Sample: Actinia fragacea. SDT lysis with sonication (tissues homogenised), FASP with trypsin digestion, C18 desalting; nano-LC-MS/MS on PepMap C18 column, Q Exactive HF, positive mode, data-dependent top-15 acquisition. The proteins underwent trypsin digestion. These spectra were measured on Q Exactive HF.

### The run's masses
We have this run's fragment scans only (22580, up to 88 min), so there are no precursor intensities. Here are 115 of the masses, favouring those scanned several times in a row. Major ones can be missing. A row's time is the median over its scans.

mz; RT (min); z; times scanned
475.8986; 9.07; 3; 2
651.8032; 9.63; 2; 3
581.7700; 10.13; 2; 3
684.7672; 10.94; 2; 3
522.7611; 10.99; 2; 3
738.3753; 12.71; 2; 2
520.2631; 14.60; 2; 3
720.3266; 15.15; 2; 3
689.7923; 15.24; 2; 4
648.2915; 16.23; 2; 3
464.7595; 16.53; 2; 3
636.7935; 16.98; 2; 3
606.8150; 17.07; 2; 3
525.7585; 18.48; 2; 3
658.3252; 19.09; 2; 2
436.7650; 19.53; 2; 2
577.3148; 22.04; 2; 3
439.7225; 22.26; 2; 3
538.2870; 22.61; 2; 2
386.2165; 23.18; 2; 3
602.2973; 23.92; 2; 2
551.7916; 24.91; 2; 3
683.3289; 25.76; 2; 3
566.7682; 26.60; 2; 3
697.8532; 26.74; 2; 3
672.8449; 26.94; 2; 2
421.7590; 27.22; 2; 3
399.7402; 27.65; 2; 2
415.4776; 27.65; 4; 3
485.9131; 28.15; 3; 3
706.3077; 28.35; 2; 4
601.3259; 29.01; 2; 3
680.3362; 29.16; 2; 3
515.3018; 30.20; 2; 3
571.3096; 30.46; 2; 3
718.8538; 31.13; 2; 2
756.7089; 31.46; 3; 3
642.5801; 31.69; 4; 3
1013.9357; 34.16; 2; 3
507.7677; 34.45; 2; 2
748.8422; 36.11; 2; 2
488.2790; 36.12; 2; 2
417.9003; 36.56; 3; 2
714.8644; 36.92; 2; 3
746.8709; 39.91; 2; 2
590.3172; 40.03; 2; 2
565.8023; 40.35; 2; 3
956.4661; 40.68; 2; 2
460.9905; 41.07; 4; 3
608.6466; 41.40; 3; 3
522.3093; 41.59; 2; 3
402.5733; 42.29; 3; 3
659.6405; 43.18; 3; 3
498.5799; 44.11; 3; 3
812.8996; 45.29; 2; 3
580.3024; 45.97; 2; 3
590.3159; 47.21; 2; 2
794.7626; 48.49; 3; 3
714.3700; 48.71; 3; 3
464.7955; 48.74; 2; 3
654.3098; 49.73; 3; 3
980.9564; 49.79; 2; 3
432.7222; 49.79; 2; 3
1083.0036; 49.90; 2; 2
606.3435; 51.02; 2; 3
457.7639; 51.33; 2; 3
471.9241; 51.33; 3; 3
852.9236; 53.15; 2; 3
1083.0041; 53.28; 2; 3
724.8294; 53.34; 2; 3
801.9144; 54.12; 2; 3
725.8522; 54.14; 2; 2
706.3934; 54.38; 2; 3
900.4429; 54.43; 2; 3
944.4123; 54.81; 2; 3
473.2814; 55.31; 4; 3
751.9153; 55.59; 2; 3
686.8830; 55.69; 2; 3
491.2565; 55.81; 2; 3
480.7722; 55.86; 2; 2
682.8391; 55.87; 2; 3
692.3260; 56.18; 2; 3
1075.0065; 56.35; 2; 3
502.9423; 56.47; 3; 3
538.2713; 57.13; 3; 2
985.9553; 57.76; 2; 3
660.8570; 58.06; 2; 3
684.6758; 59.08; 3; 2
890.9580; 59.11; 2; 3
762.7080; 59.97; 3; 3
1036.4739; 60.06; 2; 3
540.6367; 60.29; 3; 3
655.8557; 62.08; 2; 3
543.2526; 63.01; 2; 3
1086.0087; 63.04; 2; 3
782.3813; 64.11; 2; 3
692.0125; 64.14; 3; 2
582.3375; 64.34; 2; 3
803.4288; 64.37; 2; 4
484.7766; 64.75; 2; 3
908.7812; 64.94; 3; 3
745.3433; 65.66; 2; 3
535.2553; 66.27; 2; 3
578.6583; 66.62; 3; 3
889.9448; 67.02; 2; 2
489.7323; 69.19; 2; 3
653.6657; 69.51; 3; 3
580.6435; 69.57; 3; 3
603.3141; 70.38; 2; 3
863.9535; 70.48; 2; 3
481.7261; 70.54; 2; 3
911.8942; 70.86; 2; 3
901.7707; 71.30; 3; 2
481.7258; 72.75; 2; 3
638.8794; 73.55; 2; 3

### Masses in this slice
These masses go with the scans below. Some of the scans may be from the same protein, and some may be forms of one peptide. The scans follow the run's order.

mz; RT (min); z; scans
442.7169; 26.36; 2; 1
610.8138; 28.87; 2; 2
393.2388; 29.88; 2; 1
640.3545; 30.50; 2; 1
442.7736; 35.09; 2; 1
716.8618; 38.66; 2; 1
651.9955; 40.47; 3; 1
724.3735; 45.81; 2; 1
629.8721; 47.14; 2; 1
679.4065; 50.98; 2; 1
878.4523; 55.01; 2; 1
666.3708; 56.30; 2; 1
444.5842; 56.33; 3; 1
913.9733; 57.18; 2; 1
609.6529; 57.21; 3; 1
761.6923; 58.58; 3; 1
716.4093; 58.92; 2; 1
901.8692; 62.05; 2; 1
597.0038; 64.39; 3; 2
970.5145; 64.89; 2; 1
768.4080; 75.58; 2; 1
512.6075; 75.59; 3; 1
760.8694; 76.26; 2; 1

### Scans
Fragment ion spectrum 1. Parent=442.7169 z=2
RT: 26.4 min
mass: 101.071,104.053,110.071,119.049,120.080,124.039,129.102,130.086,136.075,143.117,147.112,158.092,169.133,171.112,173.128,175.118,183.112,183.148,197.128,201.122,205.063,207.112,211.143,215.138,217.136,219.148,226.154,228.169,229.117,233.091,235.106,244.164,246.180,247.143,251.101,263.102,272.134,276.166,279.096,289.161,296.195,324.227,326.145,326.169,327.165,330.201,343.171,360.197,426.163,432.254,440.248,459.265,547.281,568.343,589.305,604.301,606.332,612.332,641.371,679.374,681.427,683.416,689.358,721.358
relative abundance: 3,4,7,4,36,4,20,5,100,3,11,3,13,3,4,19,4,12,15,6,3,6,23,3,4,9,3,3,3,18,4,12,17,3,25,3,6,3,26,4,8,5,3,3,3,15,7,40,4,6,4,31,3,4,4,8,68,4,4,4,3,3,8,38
Possible sequences: {"YDFVANR": 0.99}
Protein: Aminopeptidase N-like (LOC116293747, A0A6P8HWU7, Actinia tenebrosa)
Marked peaks:
ion	m/z
imm. F	120.080
imm. Y	136.075
internal VA-28	143.117
y1-17	158.092
internal VA	171.112
y1	175.118
internal FV-28	219.148
internal DF-28	235.106
internal FV	247.143
a2	251.101
internal DF	263.102
y2-17	272.134
b2	279.096
y2	289.161
y3-17	343.171
y3	360.197
b3	426.163
y4	459.265
y5-17	589.305
y5	606.332
y6	721.358

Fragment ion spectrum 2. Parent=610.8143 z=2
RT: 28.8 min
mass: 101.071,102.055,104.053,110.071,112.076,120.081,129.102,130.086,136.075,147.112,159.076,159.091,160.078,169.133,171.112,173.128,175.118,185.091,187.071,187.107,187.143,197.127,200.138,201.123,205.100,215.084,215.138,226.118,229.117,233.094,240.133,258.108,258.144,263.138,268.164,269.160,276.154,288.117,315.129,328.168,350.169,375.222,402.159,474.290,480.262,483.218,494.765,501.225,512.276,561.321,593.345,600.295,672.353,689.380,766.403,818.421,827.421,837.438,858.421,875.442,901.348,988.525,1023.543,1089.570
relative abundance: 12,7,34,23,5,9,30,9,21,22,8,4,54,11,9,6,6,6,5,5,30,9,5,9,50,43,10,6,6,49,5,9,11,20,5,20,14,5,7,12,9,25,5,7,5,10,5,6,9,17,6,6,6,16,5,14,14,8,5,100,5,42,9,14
Possible sequences: {"MTIGEQSVVEK": 0.99}
Protein: Uncharacterized protein LOC116303314 (LOC116303314, A0A6P8IP87, Actinia tenebrosa)
Marked peaks:
ion	m/z
imm. Q	101.071
imm. E	102.055
imm. M	104.053
y1-18	129.102
y1-17	130.086
y1	147.112
internal GE-28	159.076
internal IG	171.112
internal GE	187.071
internal SV	187.107
internal TI-28	187.143
internal TI-18	197.127
internal VE-28	201.123
a2	205.100
b2-18	215.084
internal TI	215.138
internal VE	229.117
b2	233.094
internal EQ	258.108
y2-18	258.144
y2	276.154
internal GEQ	315.129
b3-18	328.168
y3	375.222
internal GEQS	402.159
y4	474.290
y9^2	494.765
y5	561.321
y6-17	672.353
y6	689.380
y7	818.421
y8-17	858.421
y8	875.442
y9	988.525
y10	1089.570

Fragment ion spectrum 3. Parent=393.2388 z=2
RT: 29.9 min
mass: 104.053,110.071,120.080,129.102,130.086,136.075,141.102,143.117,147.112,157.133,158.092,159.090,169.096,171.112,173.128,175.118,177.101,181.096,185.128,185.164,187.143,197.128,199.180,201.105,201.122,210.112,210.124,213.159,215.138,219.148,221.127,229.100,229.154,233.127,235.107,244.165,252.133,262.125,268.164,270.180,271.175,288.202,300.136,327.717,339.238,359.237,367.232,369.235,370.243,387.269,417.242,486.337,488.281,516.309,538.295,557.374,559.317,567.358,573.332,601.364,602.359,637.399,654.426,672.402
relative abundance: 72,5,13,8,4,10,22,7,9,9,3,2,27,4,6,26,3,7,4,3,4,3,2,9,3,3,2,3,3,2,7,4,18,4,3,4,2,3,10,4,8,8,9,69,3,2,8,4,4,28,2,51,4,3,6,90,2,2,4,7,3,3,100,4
Possible sequences: {"MPAVVIR": 0.99}
Protein: Large ribosomal subunit protein uL14 (LOC116295442, A0A6P8HUQ6, Actinia tenebrosa)
Marked peaks:
ion	m/z
imm. M	104.053
internal PA-28	141.102
internal AV-28	143.117
y1-17	158.092
internal PA	169.096
internal AV	171.112
y1	175.118
internal VI-28	185.164
a2	201.105
internal VI	213.159
b2	229.100
internal PAV	268.164
internal AVV	270.180
y2-17	271.175
y2	288.202
b3	300.136
y6^2	327.717
internal PAVV	367.232
y3-17	370.243
y3	387.269
y4	486.337
y5	557.374
y6-17	637.399
y6	654.426

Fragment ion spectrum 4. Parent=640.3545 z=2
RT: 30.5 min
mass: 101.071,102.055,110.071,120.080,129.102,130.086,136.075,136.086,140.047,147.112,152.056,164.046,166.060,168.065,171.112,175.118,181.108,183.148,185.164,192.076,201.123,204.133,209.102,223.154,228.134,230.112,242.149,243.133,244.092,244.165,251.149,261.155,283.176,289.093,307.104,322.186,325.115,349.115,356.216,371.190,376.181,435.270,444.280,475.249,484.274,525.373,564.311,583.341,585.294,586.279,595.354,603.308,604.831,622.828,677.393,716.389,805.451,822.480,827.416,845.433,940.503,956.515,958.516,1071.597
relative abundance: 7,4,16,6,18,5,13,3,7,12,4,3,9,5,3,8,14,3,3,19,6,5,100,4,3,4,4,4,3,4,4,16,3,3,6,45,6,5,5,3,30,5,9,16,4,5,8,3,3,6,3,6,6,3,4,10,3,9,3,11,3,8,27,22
Possible sequences: {"AHIIEIQVN[+0.9840]GGK": 0.99}
Protein: 60S ribosomal protein L3-like (LOC116289539, A0A6P8HIE7, Actinia tenebrosa)
Marked peaks:
ion	m/z
imm. Q	101.071
imm. E	102.055
imm. H	110.071
y1-18	129.102
y1-17	130.086
y1	147.112
a2	181.108
y2	204.133
b2	209.102
internal HI-28	223.154
internal QV	228.134
internal IQ	242.149
internal IE	243.133
internal HI	251.149
y3	261.155
b3	322.186
internal IIE	356.216
internal EIQ	371.190
y4	376.181
b4	435.270
y5	475.249
internal IEIQ	484.274
b5	564.311
y6-17	586.279
y6	603.308
y11^2	604.831
b6	677.393
y7	716.389
b7	805.451
y8-18	827.416
y8	845.433
y9-18	940.503
y9	958.516
y10	1071.597

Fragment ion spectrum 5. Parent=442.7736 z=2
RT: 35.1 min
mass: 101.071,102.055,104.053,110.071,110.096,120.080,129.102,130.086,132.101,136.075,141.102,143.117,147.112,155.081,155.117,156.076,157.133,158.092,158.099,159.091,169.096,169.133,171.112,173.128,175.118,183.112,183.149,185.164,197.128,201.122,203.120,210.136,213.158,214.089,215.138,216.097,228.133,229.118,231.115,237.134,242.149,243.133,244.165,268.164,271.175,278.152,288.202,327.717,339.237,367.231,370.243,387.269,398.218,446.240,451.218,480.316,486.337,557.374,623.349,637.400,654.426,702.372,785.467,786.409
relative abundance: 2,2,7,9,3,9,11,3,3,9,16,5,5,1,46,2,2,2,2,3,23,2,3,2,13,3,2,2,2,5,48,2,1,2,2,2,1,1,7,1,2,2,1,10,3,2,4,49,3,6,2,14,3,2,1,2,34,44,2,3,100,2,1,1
Compared with scan 3, the neutral mass is about 99.07 Da heavier. Recurring here: scan 3's y1, y2, y3, y4, y5, y6 and y6^2.
Possible sequences: {"VMPAVVIR": 0.99}
Protein: Large ribosomal subunit protein uL14 (LOC116295442, A0A6P8HUQ6, Actinia tenebrosa)
Marked peaks:
ion	m/z
imm. M	104.053
internal PA-28	141.102
internal AV-28	143.117
y1-17	158.092
internal PA	169.096
internal AV	171.112
y1	175.118
internal VI-28	185.164
a2	203.120
internal VI	213.158
b2	231.115
internal PAV	268.164
y2-17	271.175
y2	288.202
y6^2	327.717
internal PAVV	367.231
y3-17	370.243
y3	387.269
internal PAVVI	480.316
y4	486.337
y5	557.374
y6-17	637.400
y6	654.426
y7	785.467

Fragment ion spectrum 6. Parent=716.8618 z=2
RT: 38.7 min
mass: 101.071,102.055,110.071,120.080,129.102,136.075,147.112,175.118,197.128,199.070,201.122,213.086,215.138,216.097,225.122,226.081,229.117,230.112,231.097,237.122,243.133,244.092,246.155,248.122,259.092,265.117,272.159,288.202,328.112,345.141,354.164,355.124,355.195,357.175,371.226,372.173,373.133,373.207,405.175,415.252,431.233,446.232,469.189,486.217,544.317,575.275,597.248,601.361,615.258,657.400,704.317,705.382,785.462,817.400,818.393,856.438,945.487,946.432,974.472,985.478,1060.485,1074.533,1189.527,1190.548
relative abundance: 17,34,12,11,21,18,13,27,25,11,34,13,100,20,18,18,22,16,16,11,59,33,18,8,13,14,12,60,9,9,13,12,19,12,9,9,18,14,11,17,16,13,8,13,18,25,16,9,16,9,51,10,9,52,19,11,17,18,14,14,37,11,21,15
Possible sequences: {"IENEELKELSQT": 0.99}
Protein: Uncharacterized protein LOC116303314 (LOC116303314, A0A6P8IP87, Actinia tenebrosa)
Marked peaks:
ion	m/z
imm. Q	101.071
y1-18	102.055
a2	215.138
b2-18	225.122
y2-18	230.112
y2-17	231.097
b2	243.133
y2	248.122
internal EEL-18	354.164
internal ENE-18	355.124
b3	357.175
internal ELK	371.226
internal EEL	372.173
internal ENE	373.133
b4-17	469.189
b4	486.217
b5-18	597.248
b5	615.258
b7	856.438
b8	985.478

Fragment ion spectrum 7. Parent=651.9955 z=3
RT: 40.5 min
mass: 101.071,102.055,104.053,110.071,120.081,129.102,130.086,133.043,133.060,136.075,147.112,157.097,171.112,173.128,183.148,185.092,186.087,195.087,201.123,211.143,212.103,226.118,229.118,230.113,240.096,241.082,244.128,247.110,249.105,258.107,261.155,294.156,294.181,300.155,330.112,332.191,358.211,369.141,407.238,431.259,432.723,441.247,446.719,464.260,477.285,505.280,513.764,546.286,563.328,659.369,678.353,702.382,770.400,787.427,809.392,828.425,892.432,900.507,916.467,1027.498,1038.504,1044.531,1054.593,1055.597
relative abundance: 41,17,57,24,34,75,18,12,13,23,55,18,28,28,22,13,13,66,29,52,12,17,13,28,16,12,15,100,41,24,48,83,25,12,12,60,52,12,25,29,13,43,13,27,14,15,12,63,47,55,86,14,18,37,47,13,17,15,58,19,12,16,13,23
Possible sequences: no confident match

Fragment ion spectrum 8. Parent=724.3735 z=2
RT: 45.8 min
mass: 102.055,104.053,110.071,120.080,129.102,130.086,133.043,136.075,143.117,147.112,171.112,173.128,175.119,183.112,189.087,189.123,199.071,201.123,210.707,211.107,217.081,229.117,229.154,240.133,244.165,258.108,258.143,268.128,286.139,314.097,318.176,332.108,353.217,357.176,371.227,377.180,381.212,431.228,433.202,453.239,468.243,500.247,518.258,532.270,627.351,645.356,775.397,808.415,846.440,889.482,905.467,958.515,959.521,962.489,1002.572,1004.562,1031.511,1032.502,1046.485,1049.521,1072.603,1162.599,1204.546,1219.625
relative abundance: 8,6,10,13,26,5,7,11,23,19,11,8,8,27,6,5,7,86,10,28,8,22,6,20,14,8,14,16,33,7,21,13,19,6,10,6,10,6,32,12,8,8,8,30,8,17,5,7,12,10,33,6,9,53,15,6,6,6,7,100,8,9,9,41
Possible sequences: {"EVGLSGPYLVDGNK": 0.99}
Protein: Arsenite methyltransferase (LOC116304912, A0A6P8IX11, Actinia tenebrosa)
Marked peaks:
ion	m/z
a1	102.055
y1-18	129.102
y1-17	130.086
imm. Y	136.075
internal GL-28	143.117
y1	147.112
internal GL	171.112
a2	201.123
b2-18	211.107
b2	229.117
a3	258.143
b3-18	268.128
b3	286.139
y3	318.176
b4-18	381.212
internal GPYL	431.228
y4	433.202
y8^2	453.239
b5-18	468.243
y5	532.270
y6	645.356
y7	808.415
y8	905.467
y9	962.489
y10-18	1031.511
y10-17	1032.502
y10	1049.521
y11	1162.599
y12	1219.625

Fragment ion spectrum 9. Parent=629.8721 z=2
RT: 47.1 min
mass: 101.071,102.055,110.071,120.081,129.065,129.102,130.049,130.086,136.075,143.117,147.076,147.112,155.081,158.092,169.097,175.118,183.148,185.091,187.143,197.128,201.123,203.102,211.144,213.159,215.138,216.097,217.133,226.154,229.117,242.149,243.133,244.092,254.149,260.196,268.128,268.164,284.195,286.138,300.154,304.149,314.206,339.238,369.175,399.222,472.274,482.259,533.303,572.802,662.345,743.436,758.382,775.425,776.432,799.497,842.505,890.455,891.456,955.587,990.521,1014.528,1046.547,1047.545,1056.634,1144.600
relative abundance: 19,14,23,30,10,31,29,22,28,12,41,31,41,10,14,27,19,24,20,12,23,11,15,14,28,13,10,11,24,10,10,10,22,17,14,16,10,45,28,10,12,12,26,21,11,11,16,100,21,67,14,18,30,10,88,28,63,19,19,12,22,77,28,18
Possible sequences: {"TTTIVLPISGTR": 0.99}
Protein: Uncharacterized protein LOC116303314 (LOC116303314, A0A6P8IP87, Actinia tenebrosa)
Marked peaks:
ion	m/z
y1-17	158.092
y1	175.118
b2-18	185.091
b2	203.102
b3-18	286.138
b3	304.149
internal TIV	314.206
b4-18	399.222
y5	533.303
y7	743.436
y8	842.505
y9	955.587
y10	1056.634

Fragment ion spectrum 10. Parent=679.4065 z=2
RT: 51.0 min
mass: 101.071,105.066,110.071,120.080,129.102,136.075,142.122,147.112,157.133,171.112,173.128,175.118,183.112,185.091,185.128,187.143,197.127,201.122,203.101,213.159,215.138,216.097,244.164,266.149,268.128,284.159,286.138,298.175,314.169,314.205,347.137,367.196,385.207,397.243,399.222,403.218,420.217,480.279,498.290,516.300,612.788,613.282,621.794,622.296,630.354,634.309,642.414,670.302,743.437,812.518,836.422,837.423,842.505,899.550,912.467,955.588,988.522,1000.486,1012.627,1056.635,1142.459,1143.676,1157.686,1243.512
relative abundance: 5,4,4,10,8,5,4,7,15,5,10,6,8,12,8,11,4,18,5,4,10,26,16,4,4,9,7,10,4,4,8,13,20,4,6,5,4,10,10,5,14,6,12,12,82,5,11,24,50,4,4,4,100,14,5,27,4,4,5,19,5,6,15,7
Relative to scan 9, the neutral mass is about 99.07 Da heavier. Recurring here: scan 9's y1, y7, y8, y9 and y10. Moved by the same mass: that scan's b3 to 403.218 (b4 here).
Possible sequences: {"VTTTIVLPISGTR": 0.99}
Protein: Uncharacterized protein LOC116303314 (LOC116303314, A0A6P8IP87, Actinia tenebrosa)
Marked peaks:
ion	m/z
a2	173.128
y1	175.118
b2-18	183.112
internal TT-18	185.091
internal TI-28	187.143
internal TI-18	197.127
b2	201.122
internal TT	203.101
internal IV	213.159
internal TI	215.138
b3-18	284.159
internal PIS	298.175
internal TIV	314.205
b4-18	385.207
b4	403.218
y4	420.217
b5-18	498.290
b5	516.300
y6	630.354
y7	743.437
y8	842.505
y9	955.588
y10	1056.635
y11	1157.686

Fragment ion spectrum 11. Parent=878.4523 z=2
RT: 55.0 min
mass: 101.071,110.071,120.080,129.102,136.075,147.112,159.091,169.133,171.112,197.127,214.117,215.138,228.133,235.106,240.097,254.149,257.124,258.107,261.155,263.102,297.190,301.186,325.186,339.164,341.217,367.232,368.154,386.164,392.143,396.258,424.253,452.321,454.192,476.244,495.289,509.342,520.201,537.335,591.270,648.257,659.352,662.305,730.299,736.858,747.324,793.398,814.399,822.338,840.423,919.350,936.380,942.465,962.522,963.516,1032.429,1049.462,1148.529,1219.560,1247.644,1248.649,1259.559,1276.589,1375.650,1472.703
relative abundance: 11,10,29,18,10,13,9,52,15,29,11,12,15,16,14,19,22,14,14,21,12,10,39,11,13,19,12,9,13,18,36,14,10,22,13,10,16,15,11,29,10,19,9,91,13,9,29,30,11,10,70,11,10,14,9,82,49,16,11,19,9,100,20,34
Possible sequences: {"LGLPVGAVINC[+57.0215]ADNTGGK": 0.99}
Protein: Large ribosomal subunit protein uL14 (LOC116295442, A0A6P8HUQ6, Actinia tenebrosa)
Marked peaks:
ion	m/z
y1-18	129.102
y1	147.112
internal PV-28	169.133
b2	171.112
internal PV	197.127
internal IN	228.133
internal PVG	254.149
y3	261.155
internal PVGA	325.186
internal GAVI	341.217
internal GLPV	367.232
internal PVGAV	424.253
y5	476.244
a6	509.342
b6	537.335
y6	591.270
y7	662.305
y15^2	736.858
y16^2	793.398
y8	822.338
y9-17	919.350
y9	936.380
y10-17	1032.429
y10	1049.462
y11	1148.529
y12	1219.560
y13-17	1259.559
y13	1276.589
y14	1375.650
y15	1472.703

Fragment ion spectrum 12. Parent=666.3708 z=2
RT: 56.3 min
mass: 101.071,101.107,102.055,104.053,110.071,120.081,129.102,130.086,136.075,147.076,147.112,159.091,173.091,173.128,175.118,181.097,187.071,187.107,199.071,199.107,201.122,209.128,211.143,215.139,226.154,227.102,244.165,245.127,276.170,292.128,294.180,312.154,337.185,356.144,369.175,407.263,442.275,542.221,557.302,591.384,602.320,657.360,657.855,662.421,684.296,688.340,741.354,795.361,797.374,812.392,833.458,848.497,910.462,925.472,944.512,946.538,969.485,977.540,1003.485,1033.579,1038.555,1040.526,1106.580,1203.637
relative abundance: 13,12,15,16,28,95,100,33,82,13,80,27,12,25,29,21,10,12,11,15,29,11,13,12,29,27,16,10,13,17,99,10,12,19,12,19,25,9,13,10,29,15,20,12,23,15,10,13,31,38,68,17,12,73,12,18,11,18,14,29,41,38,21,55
Possible sequences: {"KPEEWAALIFK": 0.99}
Protein: Vacuolar protein-sorting-associated protein 25 (LOC116294673, A0A6P8HZS5, Actinia tenebrosa)
Marked peaks:
ion	m/z
a1	101.107
imm. E	102.055
imm. F	120.081
y1-18	129.102
y1-17	130.086
y1	147.112
imm. W	159.091
internal PE-28	199.107
b2-17	209.128
b2	226.154
internal PE	227.102
y2-18	276.170
y2	294.180
b3-18	337.185
internal PEE	356.144
y3	407.263
internal PEEW	542.221
y5	591.384
y10^2	602.320
prec-18^2	657.360
prec-17^2	657.855
y6	662.421
internal PEEWAA	684.296
b6	741.354
b7-17	795.361
b7	812.392
y7	848.497
b8	925.472
y8	977.540
b9	1038.555
y9	1106.580
y10	1203.637

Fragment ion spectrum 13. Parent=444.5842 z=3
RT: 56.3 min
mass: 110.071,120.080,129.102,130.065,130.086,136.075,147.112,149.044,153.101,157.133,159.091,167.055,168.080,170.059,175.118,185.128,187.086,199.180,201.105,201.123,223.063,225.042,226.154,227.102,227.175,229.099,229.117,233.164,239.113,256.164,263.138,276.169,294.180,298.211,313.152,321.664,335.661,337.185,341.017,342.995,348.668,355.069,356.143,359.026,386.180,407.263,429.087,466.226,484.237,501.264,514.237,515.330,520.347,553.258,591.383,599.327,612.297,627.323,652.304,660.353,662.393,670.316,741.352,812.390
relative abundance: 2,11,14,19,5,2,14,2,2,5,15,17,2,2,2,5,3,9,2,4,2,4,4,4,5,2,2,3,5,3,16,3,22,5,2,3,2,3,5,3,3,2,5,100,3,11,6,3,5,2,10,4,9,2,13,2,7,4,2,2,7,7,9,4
The same neutral mass as scan 12, in a different charge state and at about the same time. Shared peaks include that scan's b2, b6, b7, y1, y2, y3 and y5.
Possible sequences: {"KPEEWAALIFK": 0.99}
Protein: Vacuolar protein-sorting-associated protein 25 (LOC116294673, A0A6P8HZS5, Actinia tenebrosa)
Marked peaks:
ion	m/z
imm. F	120.080
y1-18	129.102
y1-17	130.086
y1	147.112
imm. W	159.091
b2	226.154
internal AAL	256.164
y2-18	276.169
y2	294.180
internal ALI	298.211
b5^2	335.661
b3-18	337.185
internal PEE	356.143
y3	407.263
b4-18	466.226
b4	484.237
y4	520.347
y5	591.383
b5-18	652.304
b5	670.316
b6	741.352
b7	812.390

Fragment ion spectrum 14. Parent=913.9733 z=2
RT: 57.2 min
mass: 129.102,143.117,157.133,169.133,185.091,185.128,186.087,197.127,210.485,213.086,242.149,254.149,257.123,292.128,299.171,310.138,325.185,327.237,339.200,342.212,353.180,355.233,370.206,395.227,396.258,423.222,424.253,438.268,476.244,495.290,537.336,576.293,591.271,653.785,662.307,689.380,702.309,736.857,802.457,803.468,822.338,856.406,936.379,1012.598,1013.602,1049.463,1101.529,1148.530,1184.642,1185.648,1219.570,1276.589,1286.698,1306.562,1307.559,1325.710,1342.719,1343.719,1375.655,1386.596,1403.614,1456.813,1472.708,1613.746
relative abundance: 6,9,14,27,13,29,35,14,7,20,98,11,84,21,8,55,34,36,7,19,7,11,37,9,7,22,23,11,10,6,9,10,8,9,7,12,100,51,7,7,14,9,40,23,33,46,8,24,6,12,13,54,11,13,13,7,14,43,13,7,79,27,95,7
Relative to scan 11, this peptide measures about 71.04 Da heavier. The peaks in common include scan 11's y9, y10, y11, y12, y13, y14, y15 and y15^2. Moved by the same mass: that scan's b2 to 242.149 (b3 here).
Possible sequences: {"ALGLPVGAVINC[+57.0215]ADNTGGK": 0.99}
Protein: Large ribosomal subunit protein uL14 (LOC116295442, A0A6P8HUQ6, Actinia tenebrosa)
Marked peaks:
ion	m/z
y1-18	129.102
a2	157.133
b2	185.128
b3	242.149
internal PVG	254.149
internal PVGA	325.185
a4	327.237
b4	355.233
internal PVGAV	424.253
y5	476.244
internal PVGAVI	537.336
y6	591.271
y7	662.307
y15^2	736.857
y8	822.338
y9	936.379
y10	1049.463
y11	1148.530
y12	1219.570
y13	1276.589
y14	1375.655
y15	1472.708

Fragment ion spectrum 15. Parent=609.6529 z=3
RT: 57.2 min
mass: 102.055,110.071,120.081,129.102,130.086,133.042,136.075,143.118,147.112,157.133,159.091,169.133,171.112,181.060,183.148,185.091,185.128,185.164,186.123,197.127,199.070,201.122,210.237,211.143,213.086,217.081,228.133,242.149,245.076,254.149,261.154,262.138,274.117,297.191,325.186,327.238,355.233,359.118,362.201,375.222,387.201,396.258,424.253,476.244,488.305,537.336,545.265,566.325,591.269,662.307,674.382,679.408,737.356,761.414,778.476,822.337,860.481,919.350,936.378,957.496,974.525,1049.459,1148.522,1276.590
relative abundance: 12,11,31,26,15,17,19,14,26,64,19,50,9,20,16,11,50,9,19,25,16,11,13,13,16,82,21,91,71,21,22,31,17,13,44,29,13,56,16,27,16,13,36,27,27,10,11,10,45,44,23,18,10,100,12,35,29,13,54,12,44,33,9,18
Same neutral mass as scan 14, in a different charge state and at about the same time. Shared peaks include scan 14's y5, y6, y7, y8, y9, y10, y11 and y13.
Possible sequences: {"ALGLPVGAVINC[+57.0215]ADNTGGK": 0.99}
Protein: Large ribosomal subunit protein uL14 (LOC116295442, A0A6P8HUQ6, Actinia tenebrosa)
Marked peaks:
ion	m/z
y1-18	129.102
y1-17	130.086
imm. C(cam)	133.042
y1	147.112
a2	157.133
b2	185.128
y2-18	186.123
internal VGA	228.133
b3	242.149
internal PVG	254.149
y3	261.154
internal PVGA	325.186
a4	327.238
b4	355.233
y4	362.201
internal PVGAV	424.253
y5	476.244
internal PVGAVI	537.336
y6	591.269
y7	662.307
b8	679.408
b9	778.476
y8	822.337
y9-17	919.350
y9	936.378
y10	1049.459
y11	1148.522
y13	1276.590

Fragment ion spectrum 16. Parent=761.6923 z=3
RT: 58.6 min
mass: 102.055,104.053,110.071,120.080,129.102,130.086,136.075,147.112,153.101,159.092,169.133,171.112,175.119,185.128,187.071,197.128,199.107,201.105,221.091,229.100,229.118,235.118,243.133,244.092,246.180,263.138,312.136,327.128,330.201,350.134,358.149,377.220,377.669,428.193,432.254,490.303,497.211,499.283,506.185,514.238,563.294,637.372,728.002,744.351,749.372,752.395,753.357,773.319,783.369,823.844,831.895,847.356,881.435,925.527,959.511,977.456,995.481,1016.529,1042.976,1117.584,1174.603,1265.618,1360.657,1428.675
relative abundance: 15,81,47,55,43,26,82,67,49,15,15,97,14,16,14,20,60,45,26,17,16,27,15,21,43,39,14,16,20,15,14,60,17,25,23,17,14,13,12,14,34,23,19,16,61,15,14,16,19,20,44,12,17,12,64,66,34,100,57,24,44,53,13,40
Possible sequences: {"TPM[+15.9949]GAFPHYGNVNEDFIMVK": 0.50, "TPMGAFP[+15.9949]HYGNVNEDFIMVK": 0.45}
The peaks do not settle the modification site.
Protein: 60S ribosomal protein L3-like (LOC116289539, A0A6P8HIE7, Actinia tenebrosa)
Marked peaks (top candidate):
ion	m/z
imm. E	102.055
imm. M	104.053
imm. H	110.071
imm. F	120.080
y1-18	129.102
y1-17	130.086
imm. Y	136.075
y1	147.112
a2	171.112
b2	199.107
internal YG	221.091
internal PH	235.118
internal NE	244.092
y2	246.180
internal HYG	358.149
y3	377.220
b8^2	428.193
y4	490.303
internal NEDF	506.185
y5	637.372
y19^3	728.002
y6	752.395
y13^2	783.369
b15^2	823.844
y14^2	831.895
y7	881.435
y8	995.481
y18^2	1042.976
y11	1265.618
y12	1428.675

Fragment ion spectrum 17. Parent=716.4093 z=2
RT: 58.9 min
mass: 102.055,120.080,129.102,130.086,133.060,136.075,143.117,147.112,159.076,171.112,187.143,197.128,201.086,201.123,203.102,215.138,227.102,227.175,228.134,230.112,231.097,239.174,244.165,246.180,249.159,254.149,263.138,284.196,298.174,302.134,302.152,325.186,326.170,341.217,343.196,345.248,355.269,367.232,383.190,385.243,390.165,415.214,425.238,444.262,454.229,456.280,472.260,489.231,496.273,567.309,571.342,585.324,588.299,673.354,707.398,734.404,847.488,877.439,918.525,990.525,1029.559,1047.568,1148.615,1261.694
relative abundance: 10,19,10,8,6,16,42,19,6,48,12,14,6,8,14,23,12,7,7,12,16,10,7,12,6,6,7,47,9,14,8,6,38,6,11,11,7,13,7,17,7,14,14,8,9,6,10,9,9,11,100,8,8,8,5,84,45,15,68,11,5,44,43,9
Possible sequences: {"GILTEAIYPEVVK": 0.99}
Protein: Serine/threonine protein phosphatase 2A regulatory subunit (LOC116288369, A0A6P8HEK3, Actinia tenebrosa)
Marked peaks:
ion	m/z
imm. E	102.055
y1-18	129.102
y1-17	130.086
imm. Y	136.075
a2	143.117
y1	147.112
b2	171.112
internal LT-28	187.143
internal LT-18	197.128
internal EA	201.086
internal TE-28	203.102
internal LT	215.138
internal PE	227.102
internal IL	227.175
internal TE	231.097
y2	246.180
b3	284.196
internal TEA	302.134
internal PEV	326.170
y3	345.248
b4-18	367.232
b4	385.243
internal YPE	390.165
internal LTEA	415.214
internal PEVV	425.238
y4-18	456.280
internal YPEV	489.231
b5-18	496.273
b6-18	567.309
y5	571.342
b6	585.324
prec-18^2	707.398
y6	734.404
y7	847.488
y8	918.525
y9-18	1029.559
y9	1047.568
y10	1148.615
y11	1261.694

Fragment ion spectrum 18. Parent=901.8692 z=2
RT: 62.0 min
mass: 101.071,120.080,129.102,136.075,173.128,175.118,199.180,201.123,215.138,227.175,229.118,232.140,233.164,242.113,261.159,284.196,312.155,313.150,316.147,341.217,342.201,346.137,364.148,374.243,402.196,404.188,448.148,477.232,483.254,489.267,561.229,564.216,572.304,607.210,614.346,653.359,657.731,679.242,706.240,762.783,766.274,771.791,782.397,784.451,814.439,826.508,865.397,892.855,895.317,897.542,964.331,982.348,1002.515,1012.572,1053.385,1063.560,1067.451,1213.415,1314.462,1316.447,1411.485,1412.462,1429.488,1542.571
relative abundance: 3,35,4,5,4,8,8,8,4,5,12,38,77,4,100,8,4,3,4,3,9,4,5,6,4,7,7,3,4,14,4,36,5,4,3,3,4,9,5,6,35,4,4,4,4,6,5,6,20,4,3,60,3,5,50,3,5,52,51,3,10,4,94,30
Possible sequences: {"FLIDTC[+57.0215]ASESDC[+57.0215]GDGR": 0.99}
Protein: Uncharacterized protein LOC116303314 (LOC116303314, A0A6P8IP87, Actinia tenebrosa)
Marked peaks:
ion	m/z
imm. F	120.080
y1	175.118
internal LI-28	199.180
internal ID-28	201.123
internal LI	227.175
internal ID	229.118
y2	232.140
a2	233.164
b2	261.159
internal LID	342.201
b3	374.243
y4	404.188
internal DTC[+57.0215]A	448.148
b4	489.267
y5	564.216
b5-18	572.304
y11^2	607.210
y12^2	657.731
y6	679.242
y13-18^2	706.240
y14-18^2	762.783
y7	766.274
y14^2	771.791
prec-18^2	892.855
y8	895.317
y9-18	964.331
y9	982.348
y10	1053.385
y11	1213.415
y12	1314.462
y13-18	1411.485
y13-17	1412.462
y13	1429.488
y14	1542.571

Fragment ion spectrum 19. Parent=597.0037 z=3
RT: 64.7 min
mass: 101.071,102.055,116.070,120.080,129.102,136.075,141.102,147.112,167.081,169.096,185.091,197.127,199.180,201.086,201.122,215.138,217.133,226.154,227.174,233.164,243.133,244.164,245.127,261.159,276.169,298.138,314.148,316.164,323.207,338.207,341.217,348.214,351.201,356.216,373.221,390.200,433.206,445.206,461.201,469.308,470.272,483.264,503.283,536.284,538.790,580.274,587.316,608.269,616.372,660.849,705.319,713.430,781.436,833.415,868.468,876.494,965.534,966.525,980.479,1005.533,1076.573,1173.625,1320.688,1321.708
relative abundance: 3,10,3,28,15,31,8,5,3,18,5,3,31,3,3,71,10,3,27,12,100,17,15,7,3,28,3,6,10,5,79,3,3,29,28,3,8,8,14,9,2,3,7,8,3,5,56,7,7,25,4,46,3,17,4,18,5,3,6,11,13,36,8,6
Possible sequences: {"IEIIFPAEYPFKPPK": 0.99}
Protein: E2 ubiquitin-conjugating enzyme (LOC116296149, A0A6P8I5F4, Actinia tenebrosa)
Marked peaks:
ion	m/z
imm. E	102.055
imm. F	120.080
y1-18	129.102
imm. Y	136.075
internal PA-28	141.102
y1	147.112
internal PA	169.096
internal II-28	199.180
internal AE	201.086
a2	215.138
internal FP-28	217.133
y2-18	226.154
internal II	227.174
internal IF-28	233.164
b2	243.133
y2	244.164
internal FP	245.127
internal IF	261.159
internal FK	276.169
internal PAE	298.138
internal FPA	316.164
y3-18	323.207
b3-18	338.207
y3	341.217
b3	356.216
internal PFK	373.221
internal FPAE	445.206
internal PAEY	461.201
internal PFKP	470.272
internal EIIF	503.283
internal YPFK	536.284
y9^2	538.790
y10^2	587.316
b5	616.372
y11^2	660.849
internal PAEYPF	705.319
y7	876.494
y8	1005.533
b11	1320.688

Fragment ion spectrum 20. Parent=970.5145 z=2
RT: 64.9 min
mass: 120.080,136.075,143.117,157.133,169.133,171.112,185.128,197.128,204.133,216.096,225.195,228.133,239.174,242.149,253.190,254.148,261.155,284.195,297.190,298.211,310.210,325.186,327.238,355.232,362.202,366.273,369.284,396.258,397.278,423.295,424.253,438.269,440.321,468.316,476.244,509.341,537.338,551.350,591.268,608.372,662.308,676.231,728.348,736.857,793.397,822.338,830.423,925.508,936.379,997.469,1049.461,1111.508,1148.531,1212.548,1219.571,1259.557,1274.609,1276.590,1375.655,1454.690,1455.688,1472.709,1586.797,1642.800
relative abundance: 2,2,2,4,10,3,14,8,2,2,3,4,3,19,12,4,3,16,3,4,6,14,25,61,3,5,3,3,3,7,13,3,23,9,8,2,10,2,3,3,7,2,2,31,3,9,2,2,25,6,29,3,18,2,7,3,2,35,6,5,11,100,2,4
Against scan 15, the neutral mass is about 113.08 Da heavier. The peaks in common include scan 15's y5, y6, y7, y8, y9, y10, y11 and y13. Shifted by that mass: scan 15's b2 to 298.211 (b3 here), b3 to 355.232 (b4 here), b4 to 468.316 (b5 here).
Possible sequences: {"IALGLPVGAVINC[+57.0215]ADNTGGK": 0.99}
Protein: Large ribosomal subunit protein uL14 (LOC116295442, A0A6P8HUQ6, Actinia tenebrosa)
Marked peaks:
ion	m/z
internal LG-28	143.117
a2	157.133
internal PV-28	169.133
internal LG	171.112
b2	185.128
internal PV	197.128
y2	204.133
internal NT	216.096
internal IN	228.133
internal ALG	242.149
internal PVG	254.148
y3	261.155
internal LGL	284.195
b3	298.211
internal LPV	310.210
internal PVGA	325.186
a4	327.238
b4	355.232
y4	362.202
internal PVGAV	424.253
a5	440.321
b5	468.316
y5	476.244
internal PVGAVI	537.338
y6	591.268
y7	662.308
y15-17^2	728.348
y15^2	736.857
y16^2	793.397
y8	822.338
y9	936.379
y10	1049.461
y11	1148.531
y12	1219.571
y13-17	1259.557
y13	1276.590
y14	1375.655
y15-18	1454.690
y15-17	1455.688
y15	1472.709
y17	1642.800

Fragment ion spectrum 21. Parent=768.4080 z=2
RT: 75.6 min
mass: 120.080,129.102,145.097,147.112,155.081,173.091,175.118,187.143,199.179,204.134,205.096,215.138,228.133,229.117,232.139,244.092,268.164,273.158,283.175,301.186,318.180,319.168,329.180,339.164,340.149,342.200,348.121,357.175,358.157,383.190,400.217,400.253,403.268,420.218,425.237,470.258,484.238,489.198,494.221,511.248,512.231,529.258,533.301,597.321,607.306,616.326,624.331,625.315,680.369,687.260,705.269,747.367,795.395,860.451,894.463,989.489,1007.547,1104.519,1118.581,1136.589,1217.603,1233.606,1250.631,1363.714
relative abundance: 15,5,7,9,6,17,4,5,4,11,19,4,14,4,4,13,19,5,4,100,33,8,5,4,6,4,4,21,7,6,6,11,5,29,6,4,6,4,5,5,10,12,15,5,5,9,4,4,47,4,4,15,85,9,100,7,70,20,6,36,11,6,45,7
Possible sequences: {"ATLNELVDFITSGR": 0.99}
Protein: Serine/threonine protein phosphatase 2A regulatory subunit (LOC116288369, A0A6P8HEK3, Actinia tenebrosa)
Marked peaks:
ion	m/z
imm. F	120.080
a2	145.097
b2-18	155.081
b2	173.091
y1	175.118
internal TL-28	187.143
internal TL	215.138
internal LN	228.133
y2	232.139
internal NE	244.092
b3-18	268.164
y3	319.168
internal TLN	329.180
internal LNE-18	339.164
internal ELV	342.200
internal LNE	357.175
b4-17	383.190
b4	400.217
y4	420.218
internal LNEL	470.258
b5-18	511.248
b5-17	512.231
b5	529.258
y5	533.301
b6-18	624.331
b6-17	625.315
y6	680.369
y7	795.395
y8	894.463
y9	1007.547
y10-18	1118.581
y10	1136.589
y11-17	1233.606
y11	1250.631
y12	1363.714

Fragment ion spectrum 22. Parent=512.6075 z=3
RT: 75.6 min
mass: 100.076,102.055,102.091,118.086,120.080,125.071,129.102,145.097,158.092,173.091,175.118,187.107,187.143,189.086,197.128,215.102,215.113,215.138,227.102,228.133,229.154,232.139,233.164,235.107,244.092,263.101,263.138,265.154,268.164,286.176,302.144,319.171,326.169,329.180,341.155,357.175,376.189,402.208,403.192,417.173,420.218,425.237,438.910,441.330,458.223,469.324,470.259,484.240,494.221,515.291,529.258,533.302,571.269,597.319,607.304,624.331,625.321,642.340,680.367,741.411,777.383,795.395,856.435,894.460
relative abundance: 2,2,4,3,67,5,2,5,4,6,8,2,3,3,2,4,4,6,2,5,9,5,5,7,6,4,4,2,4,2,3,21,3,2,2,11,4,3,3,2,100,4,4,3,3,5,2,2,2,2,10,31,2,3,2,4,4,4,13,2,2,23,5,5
The same neutral mass as scan 21, in a different charge state and at about the same time. Recurring here: scan 21's y1, y2, y3, y4, y5, y6, y7 and y8.
Possible sequences: {"ATLNELVDFITSGR": 0.99}
Protein: Serine/threonine protein phosphatase 2A regulatory subunit (LOC116288369, A0A6P8HEK3, Actinia tenebrosa)
Marked peaks:
ion	m/z
imm. E	102.055
imm. F	120.080
a2	145.097
y1-17	158.092
b2	173.091
y1	175.118
internal VD-28	187.107
internal TL-28	187.143
internal TS	189.086
internal TL-18	197.128
internal VD	215.102
y2-17	215.113
internal TL	215.138
internal LN	228.133
y2	232.139
internal DF-28	235.107
internal NE	244.092
internal DF	263.101
b3-18	268.164
b3	286.176
y3-17	302.144
y3	319.171
internal TLN	329.180
internal LNE	357.175
y4-18	402.208
y4-17	403.192
y4	420.218
internal TLNE	458.223
internal LNEL	470.259
y5-18	515.291
b5	529.258
y5	533.302
b6-18	624.331
b6-17	625.321
b6	642.340
y6	680.367
b7	741.411
y7-18	777.383
y7	795.395
b8	856.435
y8	894.460

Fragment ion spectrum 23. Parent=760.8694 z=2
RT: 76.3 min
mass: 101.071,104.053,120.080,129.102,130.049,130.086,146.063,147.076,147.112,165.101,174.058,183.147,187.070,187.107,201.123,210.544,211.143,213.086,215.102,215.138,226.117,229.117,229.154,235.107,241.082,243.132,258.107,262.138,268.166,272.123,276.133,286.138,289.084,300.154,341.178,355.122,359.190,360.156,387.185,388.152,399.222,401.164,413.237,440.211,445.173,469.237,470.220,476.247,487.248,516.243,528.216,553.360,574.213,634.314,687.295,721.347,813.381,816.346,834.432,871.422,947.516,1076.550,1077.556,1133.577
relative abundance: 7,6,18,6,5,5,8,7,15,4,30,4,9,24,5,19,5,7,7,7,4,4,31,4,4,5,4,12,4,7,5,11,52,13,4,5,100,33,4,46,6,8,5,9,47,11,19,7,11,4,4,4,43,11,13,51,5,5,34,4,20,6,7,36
Possible sequences: {"[+42.0106]-MDVGELISFQPDK": 0.99}
Protein: Beta-catenin-like protein 1 (LOC116289572, A0A6P8HA05, Actinia tenebrosa)
Marked peaks:
ion	m/z
imm. Q	101.071
imm. M	104.053
imm. F	120.080
y1-18	129.102
y1-17	130.086
a1	146.063
y1	147.112
b1	174.058
internal GE	187.070
internal DV-28	187.107
internal IS	201.123
internal PD	213.086
internal DV	215.102
internal EL-28	215.138
internal QP	226.117
internal SF	235.107
internal EL	243.132
y2	262.138
internal DVG	272.123
internal FQ	276.133
internal VGE	286.138
b2	289.084
internal GEL	300.154
y3-18	341.178
y3	359.190
a3	360.156
b3	388.152
internal VGEL	399.222
internal DVGE	401.164
internal GELI	413.237
b4	445.173
y4-18	469.237
y4-17	470.220
internal ISFQ	476.247
y4	487.248
b5	574.213
y5	634.314
b6	687.295
y6	721.347
y7	834.432
y8	947.516
y9	1076.550
y9 M+1	1077.556
y10	1133.577

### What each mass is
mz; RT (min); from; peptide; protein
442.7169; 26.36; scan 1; YDFVANR; Aminopeptidase N-like (A0A6P8HWU7)
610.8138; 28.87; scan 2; MTIGEQSVVEK; Uncharacterized protein LOC116303314 (A0A6P8IP87)
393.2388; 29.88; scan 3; MPAVVIR; Large ribosomal subunit protein uL14 (A0A6P8HUQ6)
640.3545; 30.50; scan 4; AHIIEIQVN[+0.9840]GGK; 60S ribosomal protein L3-like (A0A6P8HIE7)
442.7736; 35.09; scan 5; VMPAVVIR; Large ribosomal subunit protein uL14 (A0A6P8HUQ6)
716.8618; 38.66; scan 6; IENEELKELSQT; Uncharacterized protein LOC116303314 (A0A6P8IP87)
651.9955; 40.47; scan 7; unknown; -
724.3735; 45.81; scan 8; EVGLSGPYLVDGNK; Arsenite methyltransferase (A0A6P8IX11)
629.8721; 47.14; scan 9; TTTIVLPISGTR; Uncharacterized protein LOC116303314 (A0A6P8IP87)
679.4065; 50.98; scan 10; VTTTIVLPISGTR; Uncharacterized protein LOC116303314 (A0A6P8IP87)
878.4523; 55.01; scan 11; LGLPVGAVINC[+57.0215]ADNTGGK; Large ribosomal subunit protein uL14 (A0A6P8HUQ6)
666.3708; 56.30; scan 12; KPEEWAALIFK; Vacuolar protein-sorting-associated protein 25 (A0A6P8HZS5)
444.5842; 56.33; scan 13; KPEEWAALIFK; Vacuolar protein-sorting-associated protein 25 (A0A6P8HZS5)
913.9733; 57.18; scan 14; ALGLPVGAVINC[+57.0215]ADNTGGK; Large ribosomal subunit protein uL14 (A0A6P8HUQ6)
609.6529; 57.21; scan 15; ALGLPVGAVINC[+57.0215]ADNTGGK; Large ribosomal subunit protein uL14 (A0A6P8HUQ6)
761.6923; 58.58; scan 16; TPM[+15.9949]GAFPHYGNVNEDFIMVK (site uncertain); 60S ribosomal protein L3-like (A0A6P8HIE7)
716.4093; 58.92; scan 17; GILTEAIYPEVVK; Serine/threonine protein phosphatase 2A regulatory subunit (A0A6P8HEK3)
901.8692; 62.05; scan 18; FLIDTC[+57.0215]ASESDC[+57.0215]GDGR; Uncharacterized protein LOC116303314 (A0A6P8IP87)
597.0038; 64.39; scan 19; IEIIFPAEYPFKPPK; E2 ubiquitin-conjugating enzyme (A0A6P8I5F4)
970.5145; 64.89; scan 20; IALGLPVGAVINC[+57.0215]ADNTGGK; Large ribosomal subunit protein uL14 (A0A6P8HUQ6)
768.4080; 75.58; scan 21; ATLNELVDFITSGR; Serine/threonine protein phosphatase 2A regulatory subunit (A0A6P8HEK3)
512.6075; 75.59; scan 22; ATLNELVDFITSGR; Serine/threonine protein phosphatase 2A regulatory subunit (A0A6P8HEK3)
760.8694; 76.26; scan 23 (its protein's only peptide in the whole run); [+42.0106]-MDVGELISFQPDK; Beta-catenin-like protein 1 (A0A6P8HA05) (rests on one peptide)

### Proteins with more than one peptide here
- Scans 2, 6, 9, 10 and 18: 5 peptides of Uncharacterized protein LOC116303314 (LOC116303314, A0A6P8IP87, Actinia tenebrosa). These scans cover residues 91-113, 118-133 and 169-181 of its 192 residues.
- Scans 3, 5, 11, 14, 15 and 20: 5 peptides of Large ribosomal subunit protein uL14 (LOC116295442, A0A6P8HUQ6, Actinia tenebrosa). These scans cover residues 16-35 and 76-83 of its 140 residues.
- Scans 4 and 16: 2 peptides of 60S ribosomal protein L3-like (LOC116289539, A0A6P8HIE7, Actinia tenebrosa). These scans cover residues 178-189 and 316-335 of its 406 residues.
- Scans 17, 21 and 22: 2 peptides of Serine/threonine protein phosphatase 2A regulatory subunit (LOC116288369, A0A6P8HEK3, Actinia tenebrosa). These scans cover residues 106-132 of its 519 residues.